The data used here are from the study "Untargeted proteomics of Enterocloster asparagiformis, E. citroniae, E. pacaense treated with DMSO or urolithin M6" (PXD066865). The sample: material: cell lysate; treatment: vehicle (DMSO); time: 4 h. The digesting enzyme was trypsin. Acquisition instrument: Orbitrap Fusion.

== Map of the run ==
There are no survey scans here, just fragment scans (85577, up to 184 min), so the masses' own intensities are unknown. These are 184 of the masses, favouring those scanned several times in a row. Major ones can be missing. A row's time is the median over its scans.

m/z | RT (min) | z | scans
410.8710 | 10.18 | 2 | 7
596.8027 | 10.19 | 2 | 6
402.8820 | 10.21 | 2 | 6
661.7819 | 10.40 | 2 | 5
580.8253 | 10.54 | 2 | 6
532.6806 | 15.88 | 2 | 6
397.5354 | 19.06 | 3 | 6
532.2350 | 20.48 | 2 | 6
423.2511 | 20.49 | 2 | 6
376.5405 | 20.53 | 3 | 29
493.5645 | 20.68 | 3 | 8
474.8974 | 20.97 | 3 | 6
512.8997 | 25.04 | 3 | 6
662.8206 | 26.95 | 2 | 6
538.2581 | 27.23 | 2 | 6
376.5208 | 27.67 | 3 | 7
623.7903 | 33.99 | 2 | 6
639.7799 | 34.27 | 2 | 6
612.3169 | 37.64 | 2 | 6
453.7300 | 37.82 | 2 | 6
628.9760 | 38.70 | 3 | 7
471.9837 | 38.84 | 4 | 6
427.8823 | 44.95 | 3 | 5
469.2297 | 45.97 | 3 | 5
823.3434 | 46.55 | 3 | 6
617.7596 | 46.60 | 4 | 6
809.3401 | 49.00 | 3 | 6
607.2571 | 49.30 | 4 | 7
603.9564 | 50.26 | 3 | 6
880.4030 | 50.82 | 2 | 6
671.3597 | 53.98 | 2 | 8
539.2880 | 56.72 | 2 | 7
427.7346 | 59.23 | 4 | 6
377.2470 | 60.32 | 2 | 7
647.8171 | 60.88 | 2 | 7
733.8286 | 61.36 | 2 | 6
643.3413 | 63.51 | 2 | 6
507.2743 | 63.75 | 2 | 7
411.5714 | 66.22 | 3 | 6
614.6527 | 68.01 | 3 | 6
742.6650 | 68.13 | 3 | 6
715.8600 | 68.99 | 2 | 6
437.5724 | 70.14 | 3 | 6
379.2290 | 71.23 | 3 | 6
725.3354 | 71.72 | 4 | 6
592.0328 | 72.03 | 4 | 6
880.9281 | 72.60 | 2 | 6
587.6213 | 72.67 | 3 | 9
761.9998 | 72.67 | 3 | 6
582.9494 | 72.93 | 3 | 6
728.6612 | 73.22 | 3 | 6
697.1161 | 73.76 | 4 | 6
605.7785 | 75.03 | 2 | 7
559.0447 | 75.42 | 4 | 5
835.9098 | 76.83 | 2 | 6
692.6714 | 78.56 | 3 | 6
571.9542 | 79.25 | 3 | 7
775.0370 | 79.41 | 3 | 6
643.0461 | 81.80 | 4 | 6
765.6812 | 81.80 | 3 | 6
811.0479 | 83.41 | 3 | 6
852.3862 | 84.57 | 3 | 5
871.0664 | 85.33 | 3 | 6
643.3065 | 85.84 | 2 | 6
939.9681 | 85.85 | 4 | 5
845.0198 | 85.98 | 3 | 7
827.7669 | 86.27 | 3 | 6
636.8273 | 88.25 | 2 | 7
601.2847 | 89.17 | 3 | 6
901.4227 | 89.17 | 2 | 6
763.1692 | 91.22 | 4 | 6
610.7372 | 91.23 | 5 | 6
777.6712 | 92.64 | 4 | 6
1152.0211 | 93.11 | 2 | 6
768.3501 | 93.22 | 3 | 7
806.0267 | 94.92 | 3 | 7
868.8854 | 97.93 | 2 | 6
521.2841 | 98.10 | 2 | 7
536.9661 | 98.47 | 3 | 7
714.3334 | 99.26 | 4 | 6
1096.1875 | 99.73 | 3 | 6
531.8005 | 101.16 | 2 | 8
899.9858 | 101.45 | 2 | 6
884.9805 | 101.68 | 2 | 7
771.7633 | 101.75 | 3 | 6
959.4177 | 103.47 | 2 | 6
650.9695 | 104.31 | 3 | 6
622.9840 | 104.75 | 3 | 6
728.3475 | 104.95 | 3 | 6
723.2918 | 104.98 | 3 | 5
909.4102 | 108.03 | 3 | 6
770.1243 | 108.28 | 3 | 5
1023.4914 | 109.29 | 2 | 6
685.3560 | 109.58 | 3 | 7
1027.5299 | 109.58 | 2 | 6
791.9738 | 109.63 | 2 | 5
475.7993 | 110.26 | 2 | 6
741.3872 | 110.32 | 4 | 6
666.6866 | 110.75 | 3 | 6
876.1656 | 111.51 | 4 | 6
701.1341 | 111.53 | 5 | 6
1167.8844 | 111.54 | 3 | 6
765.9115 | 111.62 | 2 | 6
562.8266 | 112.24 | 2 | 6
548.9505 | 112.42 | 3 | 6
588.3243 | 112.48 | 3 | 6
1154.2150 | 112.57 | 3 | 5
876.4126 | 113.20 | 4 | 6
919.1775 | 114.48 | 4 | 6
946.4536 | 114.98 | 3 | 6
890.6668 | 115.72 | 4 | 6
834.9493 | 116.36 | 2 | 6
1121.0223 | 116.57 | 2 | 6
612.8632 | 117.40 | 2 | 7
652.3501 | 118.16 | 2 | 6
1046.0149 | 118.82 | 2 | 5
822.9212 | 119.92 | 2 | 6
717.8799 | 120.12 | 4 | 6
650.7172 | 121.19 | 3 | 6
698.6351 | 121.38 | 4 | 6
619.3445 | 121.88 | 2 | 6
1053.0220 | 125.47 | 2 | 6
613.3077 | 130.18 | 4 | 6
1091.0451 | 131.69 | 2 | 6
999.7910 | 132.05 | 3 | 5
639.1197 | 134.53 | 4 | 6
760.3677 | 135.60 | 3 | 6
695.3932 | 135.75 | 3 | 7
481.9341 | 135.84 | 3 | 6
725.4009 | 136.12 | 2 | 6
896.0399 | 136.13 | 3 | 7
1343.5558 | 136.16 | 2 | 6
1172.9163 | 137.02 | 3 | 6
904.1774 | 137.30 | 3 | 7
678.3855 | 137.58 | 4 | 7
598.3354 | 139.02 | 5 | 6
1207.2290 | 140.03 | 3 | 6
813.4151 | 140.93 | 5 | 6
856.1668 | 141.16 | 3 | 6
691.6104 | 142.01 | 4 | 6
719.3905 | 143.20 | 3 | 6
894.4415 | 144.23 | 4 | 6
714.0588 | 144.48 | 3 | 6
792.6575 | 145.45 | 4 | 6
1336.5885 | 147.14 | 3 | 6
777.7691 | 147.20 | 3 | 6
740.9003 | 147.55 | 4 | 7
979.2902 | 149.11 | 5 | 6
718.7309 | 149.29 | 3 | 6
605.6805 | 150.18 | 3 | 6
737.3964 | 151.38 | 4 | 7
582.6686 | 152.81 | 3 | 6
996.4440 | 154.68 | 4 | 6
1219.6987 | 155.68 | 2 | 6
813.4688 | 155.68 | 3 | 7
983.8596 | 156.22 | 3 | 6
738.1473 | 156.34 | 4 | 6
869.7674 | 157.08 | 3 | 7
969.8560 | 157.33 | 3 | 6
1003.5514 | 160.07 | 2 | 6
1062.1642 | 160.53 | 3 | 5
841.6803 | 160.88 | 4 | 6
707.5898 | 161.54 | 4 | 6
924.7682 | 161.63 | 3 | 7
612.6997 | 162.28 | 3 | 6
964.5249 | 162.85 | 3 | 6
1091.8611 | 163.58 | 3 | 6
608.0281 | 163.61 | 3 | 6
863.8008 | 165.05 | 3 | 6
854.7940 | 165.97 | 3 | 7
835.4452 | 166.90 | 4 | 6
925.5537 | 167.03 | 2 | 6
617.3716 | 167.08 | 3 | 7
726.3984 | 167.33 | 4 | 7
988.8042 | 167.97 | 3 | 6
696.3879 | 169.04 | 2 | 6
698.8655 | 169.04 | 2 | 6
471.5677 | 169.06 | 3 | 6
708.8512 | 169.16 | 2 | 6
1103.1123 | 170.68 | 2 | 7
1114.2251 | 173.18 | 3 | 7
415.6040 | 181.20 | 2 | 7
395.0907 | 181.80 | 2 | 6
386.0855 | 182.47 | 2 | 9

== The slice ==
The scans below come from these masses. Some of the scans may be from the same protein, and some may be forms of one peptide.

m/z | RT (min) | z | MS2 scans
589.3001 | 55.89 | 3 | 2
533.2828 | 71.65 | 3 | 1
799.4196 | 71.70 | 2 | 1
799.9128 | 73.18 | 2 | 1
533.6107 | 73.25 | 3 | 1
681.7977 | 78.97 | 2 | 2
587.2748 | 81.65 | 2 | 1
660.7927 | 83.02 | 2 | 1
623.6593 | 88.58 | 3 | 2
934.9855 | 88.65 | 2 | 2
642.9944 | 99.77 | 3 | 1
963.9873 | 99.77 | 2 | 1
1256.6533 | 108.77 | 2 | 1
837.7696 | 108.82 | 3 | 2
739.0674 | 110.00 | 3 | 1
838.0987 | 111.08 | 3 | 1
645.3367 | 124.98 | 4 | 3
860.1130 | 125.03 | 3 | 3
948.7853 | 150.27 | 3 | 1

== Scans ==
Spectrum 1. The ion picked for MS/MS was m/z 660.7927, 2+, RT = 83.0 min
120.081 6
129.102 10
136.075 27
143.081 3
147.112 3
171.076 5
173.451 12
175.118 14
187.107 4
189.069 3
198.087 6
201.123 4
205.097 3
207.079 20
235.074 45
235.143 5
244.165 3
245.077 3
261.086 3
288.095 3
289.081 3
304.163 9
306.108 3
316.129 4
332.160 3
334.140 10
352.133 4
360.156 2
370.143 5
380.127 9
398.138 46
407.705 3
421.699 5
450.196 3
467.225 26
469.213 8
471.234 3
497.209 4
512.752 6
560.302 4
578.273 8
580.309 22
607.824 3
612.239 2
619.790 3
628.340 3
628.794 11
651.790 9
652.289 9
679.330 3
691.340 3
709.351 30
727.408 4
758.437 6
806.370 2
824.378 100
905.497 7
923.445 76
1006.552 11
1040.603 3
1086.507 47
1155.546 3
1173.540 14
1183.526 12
Annotated peaks: 824.378: y6, 923.445: y7, 1086.507: y8, 398.138: b3, 235.074: b2, 709.351: y5, 136.075: imm Y, 467.225: y3, 580.309: y4, 207.079: a2, 1173.540: y9, 175.118: y1, 628.794: precursor-CH4SO^2, 334.140: b3-CH4SO, 380.127: b3-H2O, 304.163: y2, 652.289: precursor-H2O^2 isotope, 651.790: precursor-H2O^2, 469.213: a4, 578.273: y9-H2O^2, 370.143: a3, 171.076: b2-CH4SO, 497.209: b4, 691.340: y5-H2O, 245.077: int DE, 450.196: y3-NH3, 612.239: b5, 806.370: y6-H2O
Potential peptides:
* M(+15.99)SYVDEIYER [0.99]

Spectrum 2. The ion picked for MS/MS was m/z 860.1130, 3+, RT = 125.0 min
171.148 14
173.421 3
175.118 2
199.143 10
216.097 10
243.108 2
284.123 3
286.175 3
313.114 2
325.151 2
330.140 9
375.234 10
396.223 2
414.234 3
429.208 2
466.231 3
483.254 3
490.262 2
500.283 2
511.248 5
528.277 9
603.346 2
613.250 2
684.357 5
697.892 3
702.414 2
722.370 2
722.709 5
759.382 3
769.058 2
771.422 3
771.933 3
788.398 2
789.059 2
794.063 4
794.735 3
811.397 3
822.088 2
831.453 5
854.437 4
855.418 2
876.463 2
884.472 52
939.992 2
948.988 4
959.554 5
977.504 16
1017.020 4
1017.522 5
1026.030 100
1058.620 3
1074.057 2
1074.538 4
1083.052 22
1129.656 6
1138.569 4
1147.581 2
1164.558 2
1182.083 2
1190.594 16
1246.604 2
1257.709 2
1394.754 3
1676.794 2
Annotated peaks: 1026.030: y18^2, 884.472: y15^2, 1083.052: y19^2, 1190.594: y21^2, 977.504: y17^2, 171.148: a2, 216.097: int SQ, 375.234: y3, 199.143: b2, 528.277: b5, 330.140: int SQN, 1129.656: y10, 1017.522: y18-NH3^2, 959.554: y8, 831.453: y7, 511.248: b5-NH3, 794.063: y21^3, 1074.538: y19-NH3^2, 854.437: precursor-NH3^3, 1017.020: y18-H2O^2, 1138.569: y20-NH3^2, 948.988: y16^2, 284.123: int PGE, 771.422: y13^2, 1058.620: y9, 286.175: b3, 697.892: y12^2, 811.397: b8, 414.234: b4, 1257.709: y11, 603.346: y5, 939.992: y16-H2O^2, 702.414: y6, 429.208: int VSQN, 500.283: a5, 175.118: y1, 490.262: y4, 243.108: int QN, 396.223: b4-H2O, 1074.057: y19-H2O^2, 1182.083: y21-NH3^2
Potential peptides:
* VVSQNPGEPEFHQAVKEVLDSLR [0.99]

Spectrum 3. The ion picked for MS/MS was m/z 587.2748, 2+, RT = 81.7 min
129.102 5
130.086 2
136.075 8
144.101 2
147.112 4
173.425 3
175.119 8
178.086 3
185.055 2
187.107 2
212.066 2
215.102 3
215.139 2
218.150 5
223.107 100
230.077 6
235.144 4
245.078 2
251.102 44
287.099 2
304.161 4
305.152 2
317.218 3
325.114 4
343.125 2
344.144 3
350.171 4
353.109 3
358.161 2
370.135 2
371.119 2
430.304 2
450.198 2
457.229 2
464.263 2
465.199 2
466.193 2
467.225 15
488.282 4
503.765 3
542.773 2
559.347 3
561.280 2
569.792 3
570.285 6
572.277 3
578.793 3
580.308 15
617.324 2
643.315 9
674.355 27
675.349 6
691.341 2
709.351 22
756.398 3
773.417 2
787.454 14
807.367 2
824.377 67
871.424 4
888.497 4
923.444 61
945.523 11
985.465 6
Relative to scan 1, the neutral mass is about 147.04 Da lighter. The peaks in common include that scan's y1, y2, y3, y4, y5, y6 and y7. Moved by the same mass: that scan's b3 to 251.102 (b2 here), b4 to 350.171 (b3 here), b5 to 465.199 (b4 here).
Annotated peaks: 223.107: a2, 824.377: y6, 923.444: y7, 251.102: b2, 709.351: y5, 580.308: y4, 467.225: y3, 175.119: y1, 136.075: imm Y, 304.161: y2, 350.171: b3, 215.102: int VD, 344.144: int VDE, 358.161: int DEI, 691.341: y5-H2O, 450.198: y3-NH3, 465.199: b4, 245.078: int DE, 187.107: int VD-CO, 457.229: int VDEI
Potential peptides:
* SYVDEIYER [0.99]
Likely interfering peptide: DNGTLDEIVAK (2+, m/z 587.80): 147.112: y1, 218.150: y2, 230.077: b2, 287.099: b3, 317.218: y3, 430.304: y4, 559.347: y5, 787.454: y7, 888.497: y8, 945.523: y9

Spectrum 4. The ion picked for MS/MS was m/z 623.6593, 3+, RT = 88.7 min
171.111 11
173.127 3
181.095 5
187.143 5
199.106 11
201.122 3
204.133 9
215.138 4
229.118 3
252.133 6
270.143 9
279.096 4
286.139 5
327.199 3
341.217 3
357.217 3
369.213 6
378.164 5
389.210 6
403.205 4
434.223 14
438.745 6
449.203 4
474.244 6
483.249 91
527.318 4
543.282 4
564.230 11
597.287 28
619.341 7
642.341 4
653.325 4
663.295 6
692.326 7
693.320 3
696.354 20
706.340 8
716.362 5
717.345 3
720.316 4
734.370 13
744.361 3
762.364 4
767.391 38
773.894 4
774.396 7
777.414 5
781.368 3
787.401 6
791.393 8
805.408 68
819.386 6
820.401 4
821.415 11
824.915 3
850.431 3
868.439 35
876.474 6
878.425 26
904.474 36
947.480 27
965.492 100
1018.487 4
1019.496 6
Annotated peaks: 965.492: y9, 483.249: y9^2, 805.408: b7, 767.391: y7, 904.474: b8, 868.439: y8, 597.287: y5, 947.480: y9-H2O, 696.354: y6, 434.223: y4, 734.370: b6, 199.106: int PT, 171.111: int AV, 204.133: y2, 270.143: int PTA, 619.341: b5, 252.133: int PTA-H2O, 787.401: b7-H2O, 876.474: a8, 369.213: int AVPT, 474.244: y9-H2O^2, 181.095: int PT-H2O, 286.139: int VDA, 777.414: a7, 716.362: b6-H2O, 378.164: int DYV, 543.282: b10-NH3^2, 449.203: int YVDA, 403.205: b7^2, 279.096: int DY, 357.217: b3, 850.431: y8-H2O, 717.345: b6-NH3, 824.915: b15-NH3^2
Potential peptides:
* IKDYVDAVPTAVYTEGK [0.99]

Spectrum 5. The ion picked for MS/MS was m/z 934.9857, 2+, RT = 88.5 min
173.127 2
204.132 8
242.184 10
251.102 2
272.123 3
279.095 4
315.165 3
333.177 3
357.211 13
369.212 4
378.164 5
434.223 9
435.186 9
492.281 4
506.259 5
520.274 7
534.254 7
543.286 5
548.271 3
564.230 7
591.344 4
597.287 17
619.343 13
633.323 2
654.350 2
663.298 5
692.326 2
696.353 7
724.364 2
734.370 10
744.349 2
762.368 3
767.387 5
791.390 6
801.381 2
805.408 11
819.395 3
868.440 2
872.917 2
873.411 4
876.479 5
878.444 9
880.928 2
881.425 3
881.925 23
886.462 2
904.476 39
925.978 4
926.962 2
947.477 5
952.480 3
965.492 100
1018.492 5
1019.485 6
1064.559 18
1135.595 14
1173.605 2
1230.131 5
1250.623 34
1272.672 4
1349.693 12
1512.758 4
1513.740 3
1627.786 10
The same neutral mass as scan 4, at another charge and at about the same time. Recurring here: that scan's b8, y2, y4, y5, y6, y7, y8 and y9.
Annotated peaks: 965.492: y9, 904.476: b8, 1250.623: y12, 1064.559: y10, 597.287: y5, 1135.595: y11, 357.211: b3, 619.343: b5, 1349.693: y13, 805.408: b7, 1627.786: y15, 734.370: b6, 242.184: b2, 434.223: y4, 878.444: y16^2, 204.132: y2, 520.274: b4, 696.353: y6, 947.477: y9-H2O, 378.164: int DYV, 767.387: y7, 506.259: int KDYV, 876.479: a8, 279.095: int DY, 1272.672: b12, 591.344: a5, 1512.758: y14, 492.281: a4, 369.212: int AVPT, 925.978: precursor-H2O^2, 315.165: y3-H2O, 333.177: y3, 886.462: b8-H2O, 251.102: int DY-CO, 1173.605: b11, 868.440: y8, 633.323: int PTAVYT
Potential peptides:
* IKDYVDAVPTAVYTEGK [0.99]

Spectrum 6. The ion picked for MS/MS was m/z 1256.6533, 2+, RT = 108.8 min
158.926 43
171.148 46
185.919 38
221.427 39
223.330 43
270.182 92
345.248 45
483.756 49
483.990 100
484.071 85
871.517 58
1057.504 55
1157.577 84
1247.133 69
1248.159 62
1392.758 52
Annotated peaks: 270.182: b3, 1247.133: precursor-H2O^2, 871.517: y8, 1392.758: y12, 171.148: a2, 345.248: y3
Potential peptides:
* VVALSDSNGYIYDKDGIQLDVVK at M+1 [0.55]

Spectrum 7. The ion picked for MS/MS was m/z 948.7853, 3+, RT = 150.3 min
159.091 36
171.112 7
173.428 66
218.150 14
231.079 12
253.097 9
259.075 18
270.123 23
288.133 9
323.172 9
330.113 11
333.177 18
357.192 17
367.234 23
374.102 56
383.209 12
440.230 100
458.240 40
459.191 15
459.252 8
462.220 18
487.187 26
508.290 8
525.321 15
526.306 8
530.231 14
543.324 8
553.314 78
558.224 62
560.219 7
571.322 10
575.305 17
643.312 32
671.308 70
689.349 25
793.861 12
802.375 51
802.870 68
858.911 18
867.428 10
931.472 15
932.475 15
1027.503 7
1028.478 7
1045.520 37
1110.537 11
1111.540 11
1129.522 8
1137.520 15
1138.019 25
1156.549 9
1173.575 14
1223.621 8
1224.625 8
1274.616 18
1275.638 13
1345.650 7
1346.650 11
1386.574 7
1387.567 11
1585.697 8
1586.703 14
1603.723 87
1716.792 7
Annotated peaks: 440.230: b4-H2O, 1603.723: y14, 553.314: b5-H2O, 671.308: int PC[+58.0055]DIAL, 802.870: y14^2 isotope, 558.224: int PC[+58.0055]DIA, 374.102: int PC[+58.0055]D, 802.375: y14^2, 458.240: b4, 1045.520: y9, 159.091: imm W, 487.187: int IPC[+58.0055]D, 689.349: y6, 1138.019: y20^2 isotope, 270.123: int WT-H2O, 259.075: int PC[+58.0055], 462.220: y4, 333.177: y3, 1274.616: y11, 858.911: y15^2, 575.305: y5, 357.192: b3, 1137.520: y20^2, 932.475: y8 isotope, 931.472: y8, 218.150: y2, 1586.703: y14-NH3, 1173.575: y10, 793.861: y14-NH3^2, 231.079: int PC[+58.0055]-CO, 1346.650: y12 isotope, 1111.540: b10-H2O isotope, 330.113: int PC[+58.0055]A, 1110.537: b10-H2O, 571.322: b5, 288.133: int WT, 1156.549: y10-NH3, 1224.625: b11-H2O isotope, 1223.621: b11-H2O, 1585.697: y14-H2O, 1716.792: y15, 171.112: b2, 1345.650: y12, 1028.478: y9-NH3, 1027.503: y9-H2O
Potential peptides:
* GIWTIPC[+58.0055]DIALPC[+58.0055]ATQNELNLEDAK [0.90]

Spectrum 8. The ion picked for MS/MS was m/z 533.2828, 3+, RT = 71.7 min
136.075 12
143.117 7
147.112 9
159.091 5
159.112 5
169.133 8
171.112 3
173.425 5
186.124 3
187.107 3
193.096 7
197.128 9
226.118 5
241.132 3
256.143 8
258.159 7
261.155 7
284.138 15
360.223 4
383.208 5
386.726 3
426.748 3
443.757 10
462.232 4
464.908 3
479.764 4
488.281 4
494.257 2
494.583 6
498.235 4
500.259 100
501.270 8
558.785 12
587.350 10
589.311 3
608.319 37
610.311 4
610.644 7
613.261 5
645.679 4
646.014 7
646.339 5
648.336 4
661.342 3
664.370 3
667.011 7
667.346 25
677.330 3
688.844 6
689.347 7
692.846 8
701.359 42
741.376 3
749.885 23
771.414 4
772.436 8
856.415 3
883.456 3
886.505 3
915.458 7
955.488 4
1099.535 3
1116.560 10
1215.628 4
Annotated peaks: 500.259: y13^3, 701.359: y12^2, 608.319: y11^2, 749.885: y13^2, 284.138: int PW, 558.785: y10^2, 1116.560: y10, 587.350: y5, 443.757: y8^2, 147.112: y1, 197.128: b2, 256.143: int PW-CO, 692.846: y12-NH3^2, 169.133: a2, 501.270: y9^2, 261.155: y2, 383.208: b3, 159.091: imm W, 613.261: int PWVDD, 488.281: y4, 1215.628: y11, 360.223: y3, 498.235: int PWVD, 1099.535: y10-NH3, 741.376: y13-NH3^2, 886.505: y8, 186.124: int GK
Potential peptides:
* VPWVDDNGKVQVNK [0.99]

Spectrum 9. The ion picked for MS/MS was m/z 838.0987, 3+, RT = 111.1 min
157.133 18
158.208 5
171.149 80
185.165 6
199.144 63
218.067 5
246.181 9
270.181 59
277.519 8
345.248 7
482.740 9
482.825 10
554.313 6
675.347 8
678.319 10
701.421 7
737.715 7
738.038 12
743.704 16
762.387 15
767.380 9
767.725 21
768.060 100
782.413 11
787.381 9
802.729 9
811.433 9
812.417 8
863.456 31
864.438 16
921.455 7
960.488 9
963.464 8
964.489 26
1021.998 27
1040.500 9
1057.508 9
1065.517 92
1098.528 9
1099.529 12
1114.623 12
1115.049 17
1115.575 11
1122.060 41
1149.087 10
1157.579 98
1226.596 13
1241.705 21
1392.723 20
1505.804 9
Annotated peaks: 1157.579: y21^2, 1065.517: y19^2, 171.149: a2, 199.144: b2, 270.181: b3, 1122.060: y20^2, 863.456: y15^2, 1021.998: y18^2, 964.489: y17^2, 1392.723: y12, 246.181: y2, 1505.804: y13, 787.381: b8, 701.421: y6, 345.248: y3
Potential peptides:
* VVALSDSN(+0.98)GYIYDKDGIQLDVVK [0.98]

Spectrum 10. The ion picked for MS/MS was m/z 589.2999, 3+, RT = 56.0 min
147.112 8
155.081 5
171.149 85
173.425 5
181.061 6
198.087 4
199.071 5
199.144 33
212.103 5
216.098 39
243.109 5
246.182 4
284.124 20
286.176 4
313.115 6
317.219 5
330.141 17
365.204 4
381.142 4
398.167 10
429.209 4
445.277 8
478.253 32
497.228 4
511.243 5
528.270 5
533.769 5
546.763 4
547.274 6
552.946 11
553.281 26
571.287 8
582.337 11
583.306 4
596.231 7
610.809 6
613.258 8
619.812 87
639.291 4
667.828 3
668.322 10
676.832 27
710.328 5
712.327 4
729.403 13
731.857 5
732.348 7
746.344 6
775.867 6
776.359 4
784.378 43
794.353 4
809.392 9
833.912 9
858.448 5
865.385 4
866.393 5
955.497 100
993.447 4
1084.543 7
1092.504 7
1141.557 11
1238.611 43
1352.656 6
Compared with scan 2, this peptide measures about 812.44 Da lighter. Shared peaks include that scan's b2, b3 and b5. Shifted by that mass, divided by the ion's charge: scan 2's y8 to 147.112 (y1 here), y9 to 246.182 (y2 here), y10 to 317.219 (y3 here), y11 to 445.277 (y4 here), y13^2 to 365.204 (y6^2 here).
Annotated peaks: 955.497: y8, 619.812: y11^2, 171.149: a2, 784.378: y14^2, 1238.611: y11, 216.098: int SQ, 199.144: b2, 478.253: y8^2, 676.832: y12^2, 284.124: int PGE, 330.141: int SQN, 729.403: y6, 582.337: y5, 1141.557: y10, 398.167: int NPGE, 668.322: y12-NH3^2, 833.912: y15^2, 147.112: y1, 445.277: y4, 571.287: y10^2, 732.348: y13-NH3^2, 1084.543: y9, 775.867: y14-NH3^2, 610.809: y11-H2O^2, 1352.656: y12, 858.448: y7, 528.270: b5, 533.769: y9-H2O^2, 317.219: y3, 155.081: int PG, 731.857: y13-H2O^2, 212.103: int NP, 710.328: int PEFHQA, 243.109: int QN, 286.176: b3, 246.182: y2, 365.204: y6^2, 639.291: int PEFHQ, 198.087: int SQ-H2O, 429.209: int VSQN, 667.828: y12-H2O^2
Potential peptides:
* VVSQNPGEPEFHQAVK [0.99]

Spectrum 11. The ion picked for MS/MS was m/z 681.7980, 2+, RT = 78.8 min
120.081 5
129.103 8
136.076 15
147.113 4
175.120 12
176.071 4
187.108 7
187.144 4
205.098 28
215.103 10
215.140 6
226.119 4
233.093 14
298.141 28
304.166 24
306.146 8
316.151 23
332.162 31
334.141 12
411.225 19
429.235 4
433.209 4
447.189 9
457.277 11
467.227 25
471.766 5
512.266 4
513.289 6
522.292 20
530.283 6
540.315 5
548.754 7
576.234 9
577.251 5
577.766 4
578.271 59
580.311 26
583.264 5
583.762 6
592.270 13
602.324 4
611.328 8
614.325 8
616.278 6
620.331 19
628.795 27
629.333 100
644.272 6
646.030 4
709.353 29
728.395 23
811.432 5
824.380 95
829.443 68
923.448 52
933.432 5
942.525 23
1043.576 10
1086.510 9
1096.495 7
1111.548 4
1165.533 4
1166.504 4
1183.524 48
Compared with scan 1, this peptide measures about 42.01 Da heavier. Shared peaks include scan 1's y1, y2, y3, y4, y5, y6, y7 and y8.
Annotated peaks: 824.380: y6, 578.271: y9-H2O^2, 923.448: y7, 709.353: y5, 580.311: y4, 467.227: y3, 304.166: y2, 136.076: imm Y, 175.120: y1, 1086.510: y8
Potential peptides:
* (+42.01)-M(+15.99)SYVDEIYER [0.99]

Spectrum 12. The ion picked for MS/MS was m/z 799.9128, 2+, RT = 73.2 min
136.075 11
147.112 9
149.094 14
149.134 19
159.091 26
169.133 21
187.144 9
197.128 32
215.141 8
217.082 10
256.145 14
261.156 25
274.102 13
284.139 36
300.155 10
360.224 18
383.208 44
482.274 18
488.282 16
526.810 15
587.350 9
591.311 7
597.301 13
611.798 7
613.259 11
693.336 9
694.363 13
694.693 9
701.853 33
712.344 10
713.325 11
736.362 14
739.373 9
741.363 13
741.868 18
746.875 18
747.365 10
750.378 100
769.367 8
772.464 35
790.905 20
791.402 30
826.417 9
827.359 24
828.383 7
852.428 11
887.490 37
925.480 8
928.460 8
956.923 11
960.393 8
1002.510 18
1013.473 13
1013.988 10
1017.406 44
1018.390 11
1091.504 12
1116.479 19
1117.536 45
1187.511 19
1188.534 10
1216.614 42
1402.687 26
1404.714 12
Compared with scan 8, this peptide measures about 0.98 Da heavier. Recurring here: that scan's b2, b3, y1, y2, y3, y4 and y5. Shifted by that mass, divided by the ion's charge: scan 8's y8 to 887.490, y10 to 1117.536, y11 to 1216.614, y12^2 to 701.853, y13^2 to 750.378.
Annotated peaks: 750.378: y13^2, 1117.536: y10, 383.208: b3, 1216.614: y11, 887.490: y8, 284.139: int PW, 772.464: y7, 701.853: y12^2, 197.128: b2, 791.402: precursor-NH3^2, 159.091: imm W, 1402.687: y12, 261.156: y2, 827.359: b7, 169.133: a2, 790.905: precursor-H2O^2, 482.274: b4, 741.868: y13-NH3^2, 360.224: y3, 1002.510: y9, 488.282: y4, 256.145: int PW-CO, 741.363: y13-H2O^2, 597.301: b5, 613.259: int PWVDD, 587.350: y5, 147.112: y1, 693.336: y12-NH3^2, 611.798: b11-NH3^2
Potential peptides:
* VPWVDDN(+0.98)GKVQVNK [0.99]

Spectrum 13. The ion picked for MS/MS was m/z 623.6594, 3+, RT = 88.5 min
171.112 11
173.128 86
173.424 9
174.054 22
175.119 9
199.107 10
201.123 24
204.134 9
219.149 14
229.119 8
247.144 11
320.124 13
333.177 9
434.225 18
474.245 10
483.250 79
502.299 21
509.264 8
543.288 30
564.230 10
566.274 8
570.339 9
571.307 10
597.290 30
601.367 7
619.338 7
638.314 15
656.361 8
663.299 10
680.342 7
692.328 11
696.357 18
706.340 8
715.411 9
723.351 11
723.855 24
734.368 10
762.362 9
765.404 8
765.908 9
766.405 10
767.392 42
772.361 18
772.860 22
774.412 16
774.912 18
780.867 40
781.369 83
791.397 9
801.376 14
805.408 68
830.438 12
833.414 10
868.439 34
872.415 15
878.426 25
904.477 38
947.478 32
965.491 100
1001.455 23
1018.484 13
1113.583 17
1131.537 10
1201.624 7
Same precursor as scan 4 and at about the same time. Shared peaks include scan 4's y2, y4, y5, y6, y7, y8, y9 and y9^2.
Annotated peaks: 965.491: y9, 483.250: y9^2, 805.408: b7, 767.392: y7, 904.477: b8, 868.439: y8, 947.478: y9-H2O, 597.290: y5, 434.225: y4, 696.357: y6, 171.112: int AV, 199.107: int PT, 833.414: b15^2, 734.368: b6, 474.245: y9-H2O^2, 204.134: y2, 333.177: y3, 619.338: b5
Potential peptides:
* IKDYVDAVPTAVYTEGK [0.99]
Likely interfering peptide: VFEAYGFTKGE (2+, m/z 624.30): 247.144: b2, 638.314: y6, 801.376: y7, 872.415: y8, 1001.455: y9

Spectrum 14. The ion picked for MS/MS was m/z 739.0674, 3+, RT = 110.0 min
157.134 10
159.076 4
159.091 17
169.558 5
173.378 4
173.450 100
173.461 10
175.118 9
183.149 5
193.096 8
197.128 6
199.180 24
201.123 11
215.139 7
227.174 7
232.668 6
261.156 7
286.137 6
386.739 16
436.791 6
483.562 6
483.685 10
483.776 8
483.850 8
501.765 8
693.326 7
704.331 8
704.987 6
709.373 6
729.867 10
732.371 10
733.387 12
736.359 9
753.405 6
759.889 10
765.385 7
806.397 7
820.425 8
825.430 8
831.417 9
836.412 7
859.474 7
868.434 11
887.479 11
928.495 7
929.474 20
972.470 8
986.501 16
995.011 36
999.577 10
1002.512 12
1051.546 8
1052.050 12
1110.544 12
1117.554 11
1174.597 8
Against scan 12, the neutral mass is about 616.37 Da heavier. Recurring here: that scan's y2, y8, y9 and y10. Moved by the same mass: scan 12's b3 to 999.577 (b8 here).
Annotated peaks: 995.011: y17^2, 199.180: a2, 159.091: imm W, 386.739: y7^2, 986.501: y17-NH3^2, 733.387: precursor-NH3^3, 1052.050: y18^2 isotope, 1002.512: y9, 887.479: y8, 1117.554: y10, 999.577: b8, 1051.546: y18^2, 501.765: y9^2, 693.326: y12-NH3^2, 928.495: b16^2, 261.156: y2, 806.397: b14-NH3^2, 227.174: b2
Potential peptides:
* IISFRVPWVDDN(+0.98)GKVQVNK [0.98]

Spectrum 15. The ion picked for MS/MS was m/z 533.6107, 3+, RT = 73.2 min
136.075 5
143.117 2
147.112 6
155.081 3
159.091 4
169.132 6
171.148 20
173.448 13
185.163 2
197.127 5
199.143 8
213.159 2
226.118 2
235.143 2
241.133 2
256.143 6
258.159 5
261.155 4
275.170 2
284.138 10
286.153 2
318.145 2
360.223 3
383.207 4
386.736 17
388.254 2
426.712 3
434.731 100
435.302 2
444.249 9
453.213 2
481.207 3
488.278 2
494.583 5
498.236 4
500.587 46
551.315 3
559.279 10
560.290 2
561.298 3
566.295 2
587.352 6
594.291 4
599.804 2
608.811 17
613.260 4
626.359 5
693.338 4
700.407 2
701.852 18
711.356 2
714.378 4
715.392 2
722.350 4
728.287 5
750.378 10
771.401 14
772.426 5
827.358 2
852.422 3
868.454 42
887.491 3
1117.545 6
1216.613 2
The same neutral mass as scan 12, in a different charge state and at about the same time. Shared peaks include that scan's y3, y4, y5, y8, y10, y11, y12^2 and y13^2.
Annotated peaks: 500.587: y13^3, 701.852: y12^2, 608.811: y11^2, 386.736: y7^2, 750.378: y13^2, 559.279: y10^2, 444.249: y8^2, 169.132: a2, 1117.545: y10, 587.352: y5, 147.112: y1, 197.127: b2, 728.287: int PWVDDN(+0.98), 613.260: int PWVDD, 693.338: y12-NH3^2, 383.207: b3, 159.091: imm W, 261.155: y2, 498.236: int PWVD, 360.223: y3, 887.491: y8, 1216.613: y11, 488.278: y4, 827.358: b7, 599.804: y11-H2O^2
Potential peptides:
* VPWVDDN(+0.98)GKVQVNK [0.99]

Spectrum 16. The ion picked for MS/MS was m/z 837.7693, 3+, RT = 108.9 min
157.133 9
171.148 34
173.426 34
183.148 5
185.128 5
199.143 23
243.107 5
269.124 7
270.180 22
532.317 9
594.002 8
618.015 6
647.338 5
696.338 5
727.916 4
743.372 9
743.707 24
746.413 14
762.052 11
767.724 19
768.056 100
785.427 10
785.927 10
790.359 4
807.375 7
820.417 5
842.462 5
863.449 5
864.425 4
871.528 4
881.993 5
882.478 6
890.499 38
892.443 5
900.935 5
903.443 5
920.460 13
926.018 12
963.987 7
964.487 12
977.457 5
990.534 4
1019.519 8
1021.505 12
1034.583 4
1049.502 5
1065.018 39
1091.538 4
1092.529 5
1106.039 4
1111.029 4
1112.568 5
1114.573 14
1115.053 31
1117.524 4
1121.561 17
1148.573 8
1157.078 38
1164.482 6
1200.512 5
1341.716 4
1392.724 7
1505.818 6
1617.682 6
Compared with scan 9, this peptide measures about 0.99 Da lighter. Shared peaks include scan 9's b2, b3, y12, y13 and y15^2. Shifted by that mass, divided by the ion's charge: scan 9's y17^2 to 963.987, y18^2 to 1021.505, y19^2 to 1065.018, y20^2 to 1121.561, y21^2 to 1157.078.
Annotated peaks: 1065.018: y19^2, 1157.078: y21^2, 171.148: a2, 199.143: b2, 270.180: b3, 1121.561: y20^2, 920.460: y16^2, 1021.505: y18^2, 964.487: y17^2 isotope, 1148.573: y21-NH3^2, 963.987: y17^2, 1392.724: y12, 1505.818: y13, 1112.568: y20-H2O^2, 863.449: y15^2, 871.528: y8
Potential peptides:
* VVALSDSNGYIYDKDGIQLDVVK [0.90]

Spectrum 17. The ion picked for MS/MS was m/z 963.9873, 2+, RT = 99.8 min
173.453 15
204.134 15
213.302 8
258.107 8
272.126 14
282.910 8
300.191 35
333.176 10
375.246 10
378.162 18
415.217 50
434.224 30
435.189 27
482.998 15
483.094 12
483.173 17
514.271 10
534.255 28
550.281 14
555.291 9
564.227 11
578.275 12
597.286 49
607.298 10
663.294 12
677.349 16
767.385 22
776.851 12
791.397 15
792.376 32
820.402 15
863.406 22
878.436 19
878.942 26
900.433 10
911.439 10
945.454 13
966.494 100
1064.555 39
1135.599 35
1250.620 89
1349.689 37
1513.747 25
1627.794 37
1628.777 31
Against scan 5, the neutral mass is about 58.00 Da heavier. Recurring here: that scan's y4, y5, y7, y10, y11, y12, y13 and y15. Moved by the same mass: that scan's b2 to 300.191, b3 to 415.217, b4 to 578.275, b5 to 677.349, b6 to 792.376.
Annotated peaks: 1250.620: y12, 415.217: b3, 597.286: y5, 1064.555: y10, 1349.689: y13, 1627.794: y15, 1135.599: y11, 300.191: b2, 792.376: b6, 434.224: y4, 767.385: y7, 863.406: b7, 378.162: int DYV, 677.349: b5, 204.134: y2, 945.454: b8-NH3, 578.275: b4, 333.176: y3
Potential peptides:
* IK(+58.01)DYVDAVPTAVYTEGK [0.65]

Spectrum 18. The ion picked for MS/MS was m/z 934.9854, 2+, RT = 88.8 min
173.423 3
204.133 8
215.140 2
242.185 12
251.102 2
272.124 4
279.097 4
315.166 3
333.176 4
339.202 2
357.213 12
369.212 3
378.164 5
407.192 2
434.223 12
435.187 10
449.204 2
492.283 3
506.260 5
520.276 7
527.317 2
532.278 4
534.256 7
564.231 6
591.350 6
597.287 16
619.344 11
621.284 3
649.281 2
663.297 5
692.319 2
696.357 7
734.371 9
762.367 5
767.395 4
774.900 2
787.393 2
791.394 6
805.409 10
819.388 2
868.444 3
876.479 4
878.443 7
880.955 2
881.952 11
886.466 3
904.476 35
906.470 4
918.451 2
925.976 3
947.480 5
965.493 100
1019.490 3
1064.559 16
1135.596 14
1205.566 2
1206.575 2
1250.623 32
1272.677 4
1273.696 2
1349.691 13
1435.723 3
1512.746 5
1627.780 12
The same neutral mass as scan 13, in a different charge state and at about the same time. The peaks in common include that scan's y2, y3, y4, y5, y6, y7, y8 and y9.
Annotated peaks: 965.493: y9, 904.476: b8, 1250.623: y12, 597.287: y5, 1064.559: y10, 1135.596: y11, 1349.691: y13, 242.185: b2, 357.213: b3, 1627.780: y15, 434.223: y4, 619.344: b5, 805.409: b7, 734.371: b6, 204.133: y2, 520.276: b4, 878.443: y16^2, 696.357: y6, 591.350: a5, 378.164: int DYV, 506.260: int KDYV, 1512.746: y14, 947.480: y9-H2O, 279.097: int DY, 876.479: a8, 1272.677: b12, 532.278: int PTAVY, 333.176: y3, 767.395: y7, 492.283: a4, 925.976: precursor-H2O^2, 886.466: b8-H2O, 369.212: int AVPT, 868.444: y8, 315.166: y3-H2O, 449.204: int YVDA, 339.202: b3-H2O, 407.192: int KDY, 251.102: int DY-CO, 787.393: b7-H2O
Potential peptides:
* IKDYVDAVPTAVYTEGK [0.99]

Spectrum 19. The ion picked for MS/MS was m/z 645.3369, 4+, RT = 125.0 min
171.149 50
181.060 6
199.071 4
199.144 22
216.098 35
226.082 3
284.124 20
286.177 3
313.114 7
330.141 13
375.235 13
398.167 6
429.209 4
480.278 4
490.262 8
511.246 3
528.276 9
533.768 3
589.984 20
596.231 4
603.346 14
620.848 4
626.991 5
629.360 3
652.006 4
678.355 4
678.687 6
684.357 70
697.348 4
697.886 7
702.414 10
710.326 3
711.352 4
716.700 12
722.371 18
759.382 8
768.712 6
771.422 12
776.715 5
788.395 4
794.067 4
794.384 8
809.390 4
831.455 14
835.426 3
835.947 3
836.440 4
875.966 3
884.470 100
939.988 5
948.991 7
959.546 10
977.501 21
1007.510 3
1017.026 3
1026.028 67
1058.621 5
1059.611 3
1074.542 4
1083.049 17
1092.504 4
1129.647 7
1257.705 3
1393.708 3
The same neutral mass as scan 2, in a different charge state and at about the same time. Recurring here: scan 2's y12^2, y13^2, y15^2, y16^2, y17^2, y18^2, y19^2 and y21^3.
Annotated peaks: 884.470: y15^2, 684.357: y18^3, 1026.028: y18^2, 171.149: a2, 216.098: int SQ, 199.144: b2, 977.501: y17^2, 284.124: int PGE, 589.984: y15^3, 722.371: y19^3, 1083.049: y19^2, 603.346: y5, 831.455: y7, 375.235: y3, 330.141: int SQN, 771.422: y13^2, 959.546: y8, 702.414: y6, 528.276: b5, 490.262: y4, 697.886: y12^2, 948.991: y16^2, 1129.647: y10, 398.167: int NPGE, 939.988: y16-H2O^2, 1058.621: y9, 652.006: y17^3, 1074.542: y19-NH3^2, 429.209: int VSQN, 480.278: y8^2, 620.848: y11-NH3^2, 794.067: y21^3, 1257.705: y11, 1017.026: y18-H2O^2, 835.947: y14^2, 629.360: y11^2, 286.177: b3, 710.326: int PEFHQA, 875.966: y15-NH3^2, 511.246: b5-NH3
Potential peptides:
* VVSQNPGEPEFHQAVKEVLDSLR [0.99]

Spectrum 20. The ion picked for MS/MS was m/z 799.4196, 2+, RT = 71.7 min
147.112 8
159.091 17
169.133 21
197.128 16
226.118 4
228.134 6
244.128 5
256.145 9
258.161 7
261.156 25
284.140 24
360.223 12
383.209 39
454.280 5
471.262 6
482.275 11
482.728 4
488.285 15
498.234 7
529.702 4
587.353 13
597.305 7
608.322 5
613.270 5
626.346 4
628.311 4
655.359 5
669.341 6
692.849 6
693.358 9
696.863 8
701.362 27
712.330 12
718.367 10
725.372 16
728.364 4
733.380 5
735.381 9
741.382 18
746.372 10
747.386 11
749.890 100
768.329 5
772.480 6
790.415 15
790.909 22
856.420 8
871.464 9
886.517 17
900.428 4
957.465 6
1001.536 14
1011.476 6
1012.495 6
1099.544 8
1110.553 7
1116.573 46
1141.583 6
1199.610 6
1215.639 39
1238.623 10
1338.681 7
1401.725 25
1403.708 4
Same neutral mass as scan 8, at another charge and at about the same time. Shared peaks include scan 8's y4, y5, y8, y10, y11, y11^2, y12^2 and y13^2.
Annotated peaks: 749.890: y13^2, 1116.573: y10, 1215.639: y11, 383.209: b3, 701.362: y12^2, 261.156: y2, 1401.725: y12, 284.140: int PW, 790.909: precursor-NH3^2, 169.133: a2, 741.382: y13-NH3^2, 159.091: imm W, 886.517: y8, 197.128: b2, 790.415: precursor-H2O^2, 488.285: y4, 1001.536: y9, 587.353: y5, 360.223: y3, 712.330: b6, 482.275: b4, 1238.623: b11, 256.145: int PW-CO, 147.112: y1, 1099.544: y10-NH3, 597.305: b5, 498.234: int PWVD, 1110.553: b10, 1011.476: b9, 669.341: b12^2, 692.849: y12-NH3^2, 228.134: int VQ, 471.262: y4-NH3, 772.480: y7, 244.128: y2-NH3, 608.322: y11^2, 454.280: a4
Potential peptides:
* VPWVDDNGKVQVNK [0.99]

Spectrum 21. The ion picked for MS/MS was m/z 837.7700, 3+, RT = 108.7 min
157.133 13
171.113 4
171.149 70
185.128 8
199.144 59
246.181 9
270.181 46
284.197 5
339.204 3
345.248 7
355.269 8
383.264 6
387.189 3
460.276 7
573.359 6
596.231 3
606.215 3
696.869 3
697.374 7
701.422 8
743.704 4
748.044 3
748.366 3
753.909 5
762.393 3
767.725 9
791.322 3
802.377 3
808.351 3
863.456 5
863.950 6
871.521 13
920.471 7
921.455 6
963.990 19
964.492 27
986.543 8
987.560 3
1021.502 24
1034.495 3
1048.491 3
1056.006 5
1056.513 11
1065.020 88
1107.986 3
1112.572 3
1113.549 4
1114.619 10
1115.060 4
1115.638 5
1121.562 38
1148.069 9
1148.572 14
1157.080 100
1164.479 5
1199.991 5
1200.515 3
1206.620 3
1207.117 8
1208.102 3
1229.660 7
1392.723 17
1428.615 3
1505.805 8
The same precursor as scan 16 and at about the same time. Recurring here: that scan's y13, y15^2, y16^2, y17^2, y18^2, y19^2, y20^2 and y21^2.
Annotated peaks: 1157.080: y21^2, 1065.020: y19^2, 171.149: a2, 199.144: b2, 270.181: b3, 1121.562: y20^2, 964.492: y17^2 isotope, 1021.502: y18^2, 963.990: y17^2, 1392.723: y12, 1148.572: y21-NH3^2, 157.133: int AL-CO, 871.521: y8, 1056.513: y19-NH3^2, 246.181: y2, 1148.069: y21-H2O^2, 1505.805: y13, 701.422: y6, 986.543: y9, 355.269: a4, 185.128: int AL, 345.248: y3, 1229.660: y11, 920.471: y16^2, 460.276: y4, 573.359: y5, 863.950: y15^2 isotope, 383.264: b4, 1056.006: y19-H2O^2, 284.197: int VAL, 863.456: y15^2, 171.113: int VA, 696.869: y12^2, 1206.620: y22^2, 387.189: int ALSD, 748.044: y20^3
Potential peptides:
* VVALSDSNGYIYDKDGIQLDVVK [0.99]

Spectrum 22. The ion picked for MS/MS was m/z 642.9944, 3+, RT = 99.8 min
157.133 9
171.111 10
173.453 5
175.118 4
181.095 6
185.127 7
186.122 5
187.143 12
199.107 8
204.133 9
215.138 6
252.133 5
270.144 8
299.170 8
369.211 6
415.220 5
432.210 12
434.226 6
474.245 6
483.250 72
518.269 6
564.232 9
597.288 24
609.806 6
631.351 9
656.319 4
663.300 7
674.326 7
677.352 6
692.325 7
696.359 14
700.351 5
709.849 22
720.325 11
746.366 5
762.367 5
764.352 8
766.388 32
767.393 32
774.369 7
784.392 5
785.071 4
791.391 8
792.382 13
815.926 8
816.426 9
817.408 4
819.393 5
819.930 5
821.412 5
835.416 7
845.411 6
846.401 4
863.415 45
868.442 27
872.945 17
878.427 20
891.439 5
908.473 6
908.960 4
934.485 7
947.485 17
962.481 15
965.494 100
Relative to scan 5, this peptide measures about 58.00 Da heavier. Recurring here: scan 5's y2, y4, y5, y6, y7, y8 and y9. Shifted by that mass: that scan's b3 to 415.220, b5 to 677.352, b6 to 792.382, b7 to 863.415, b8 to 962.481.
Annotated peaks: 965.494: y9, 483.250: y9^2, 863.415: b7, 767.393: y7, 868.442: y8, 597.288: y5, 947.485: y9-H2O, 962.481: b8, 696.359: y6, 792.382: b6, 432.210: b7^2, 171.111: int AV, 204.133: y2, 199.107: b3-H2O^2, 270.144: int PTA, 835.416: a7, 774.369: b6-H2O, 934.485: a8, 434.226: y4, 845.411: b7-H2O, 677.352: b5, 474.245: y9-H2O^2, 369.211: int AVPT, 186.122: y2-H2O, 415.220: b3, 252.133: int PTA-H2O
Potential peptides:
* IK(+58.01)DYVDAVPTAVYTEGK [0.70]

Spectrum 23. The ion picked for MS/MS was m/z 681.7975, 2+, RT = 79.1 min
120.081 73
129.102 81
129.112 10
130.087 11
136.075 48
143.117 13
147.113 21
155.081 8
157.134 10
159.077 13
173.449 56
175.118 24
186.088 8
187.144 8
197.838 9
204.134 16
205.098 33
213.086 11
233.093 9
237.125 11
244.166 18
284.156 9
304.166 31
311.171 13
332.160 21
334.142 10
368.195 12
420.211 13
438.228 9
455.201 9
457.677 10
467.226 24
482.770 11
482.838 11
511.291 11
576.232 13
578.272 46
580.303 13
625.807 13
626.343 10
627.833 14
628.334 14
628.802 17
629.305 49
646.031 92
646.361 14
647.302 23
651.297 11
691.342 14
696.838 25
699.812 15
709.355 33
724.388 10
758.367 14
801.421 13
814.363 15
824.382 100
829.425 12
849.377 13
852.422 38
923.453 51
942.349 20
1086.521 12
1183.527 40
The same precursor as scan 11 and at about the same time. The peaks in common include that scan's y1, y2, y3, y4, y5, y6, y7 and y8.
Annotated peaks: 824.382: y6, 923.453: y7, 136.075: imm Y, 578.272: y9-H2O^2, 709.355: y5, 304.166: y2, 175.118: y1, 467.226: y3, 691.342: y5-H2O, 580.303: y4, 1086.521: y8, 213.086: b2-CH4SO
Potential peptides:
* (+42.01)-M(+15.99)SYVDEIYER [0.99]

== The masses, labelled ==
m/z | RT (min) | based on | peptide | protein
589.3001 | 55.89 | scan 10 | VVSQNPGEPEFHQAVK | Glutamate dehydrogenase (A0A3E2V723)
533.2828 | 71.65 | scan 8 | VPWVDDNGKVQVNK | a variant or close relative of Glutamate dehydrogenase (A0A3E2V723)
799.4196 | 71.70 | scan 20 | VPWVDDNGKVQVNK | a variant or close relative of Glutamate dehydrogenase (A0A3E2V723)
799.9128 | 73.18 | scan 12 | VPWVDDN(+0.98)GKVQVNK | a variant or close relative of Glutamate dehydrogenase (A0A3E2V723)
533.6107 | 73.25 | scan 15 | VPWVDDN(+0.98)GKVQVNK | a variant or close relative of Glutamate dehydrogenase (A0A3E2V723)
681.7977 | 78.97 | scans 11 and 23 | (+42.01)-M(+15.99)SYVDEIYER | Glutamate dehydrogenase (A0A3E2V723)
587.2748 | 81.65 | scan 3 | SYVDEIYER | Glutamate dehydrogenase (A0A3E2V723)
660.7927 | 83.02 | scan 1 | M(+15.99)SYVDEIYER | Glutamate dehydrogenase (A0A3E2V723)
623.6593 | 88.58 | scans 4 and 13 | IKDYVDAVPTAVYTEGK | a variant or close relative of Glutamate dehydrogenase (A0A3E2V723)
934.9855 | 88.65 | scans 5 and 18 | IKDYVDAVPTAVYTEGK | a variant or close relative of Glutamate dehydrogenase (A0A3E2V723)
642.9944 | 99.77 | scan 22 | IK(+58.01)DYVDAVPTAVYTEGK (uncertain) | a variant or close relative of Glutamate dehydrogenase (A0A3E2V723), if the peptide is right
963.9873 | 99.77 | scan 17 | IK(+58.01)DYVDAVPTAVYTEGK (uncertain) | a variant or close relative of Glutamate dehydrogenase (A0A3E2V723), if the peptide is right
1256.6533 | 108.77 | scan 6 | VVALSDSNGYIYDKDGIQLDVVK at M+1 (uncertain) | a variant or close relative of Glutamate dehydrogenase (A0A3E2V723), if the peptide is right
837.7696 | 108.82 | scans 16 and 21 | VVALSDSNGYIYDKDGIQLDVVK | a variant or close relative of Glutamate dehydrogenase (A0A3E2V723)
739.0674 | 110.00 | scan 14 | IISFRVPWVDDN(+0.98)GKVQVNK | a variant or close relative of Glutamate dehydrogenase (A0A3E2V723)
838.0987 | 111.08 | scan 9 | VVALSDSN(+0.98)GYIYDKDGIQLDVVK | a variant or close relative of Glutamate dehydrogenase (A0A3E2V723)
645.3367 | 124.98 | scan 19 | VVSQNPGEPEFHQAVKEVLDSLR | Glutamate dehydrogenase (A0A3E2V723)
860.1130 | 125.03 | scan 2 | VVSQNPGEPEFHQAVKEVLDSLR | Glutamate dehydrogenase (A0A3E2V723)
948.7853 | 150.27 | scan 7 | GIWTIPC[+58.0055]DIALPC[+58.0055]ATQNELNLEDAK | a variant or close relative of Glutamate dehydrogenase (A0A3E2V723)

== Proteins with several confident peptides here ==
- Scans 1, 2, 3, 4, 5, 7, 8, 9, 10, 11, 12, 13, 14, 15, 16, 18, 19, 20, 21 and 23: 9 peptides of Glutamate dehydrogenase (ABID13_005335, A0A3E2V723, Enterocloster citroniae) or of its close relatives. Scans 6, 17 and 22 may belong here too.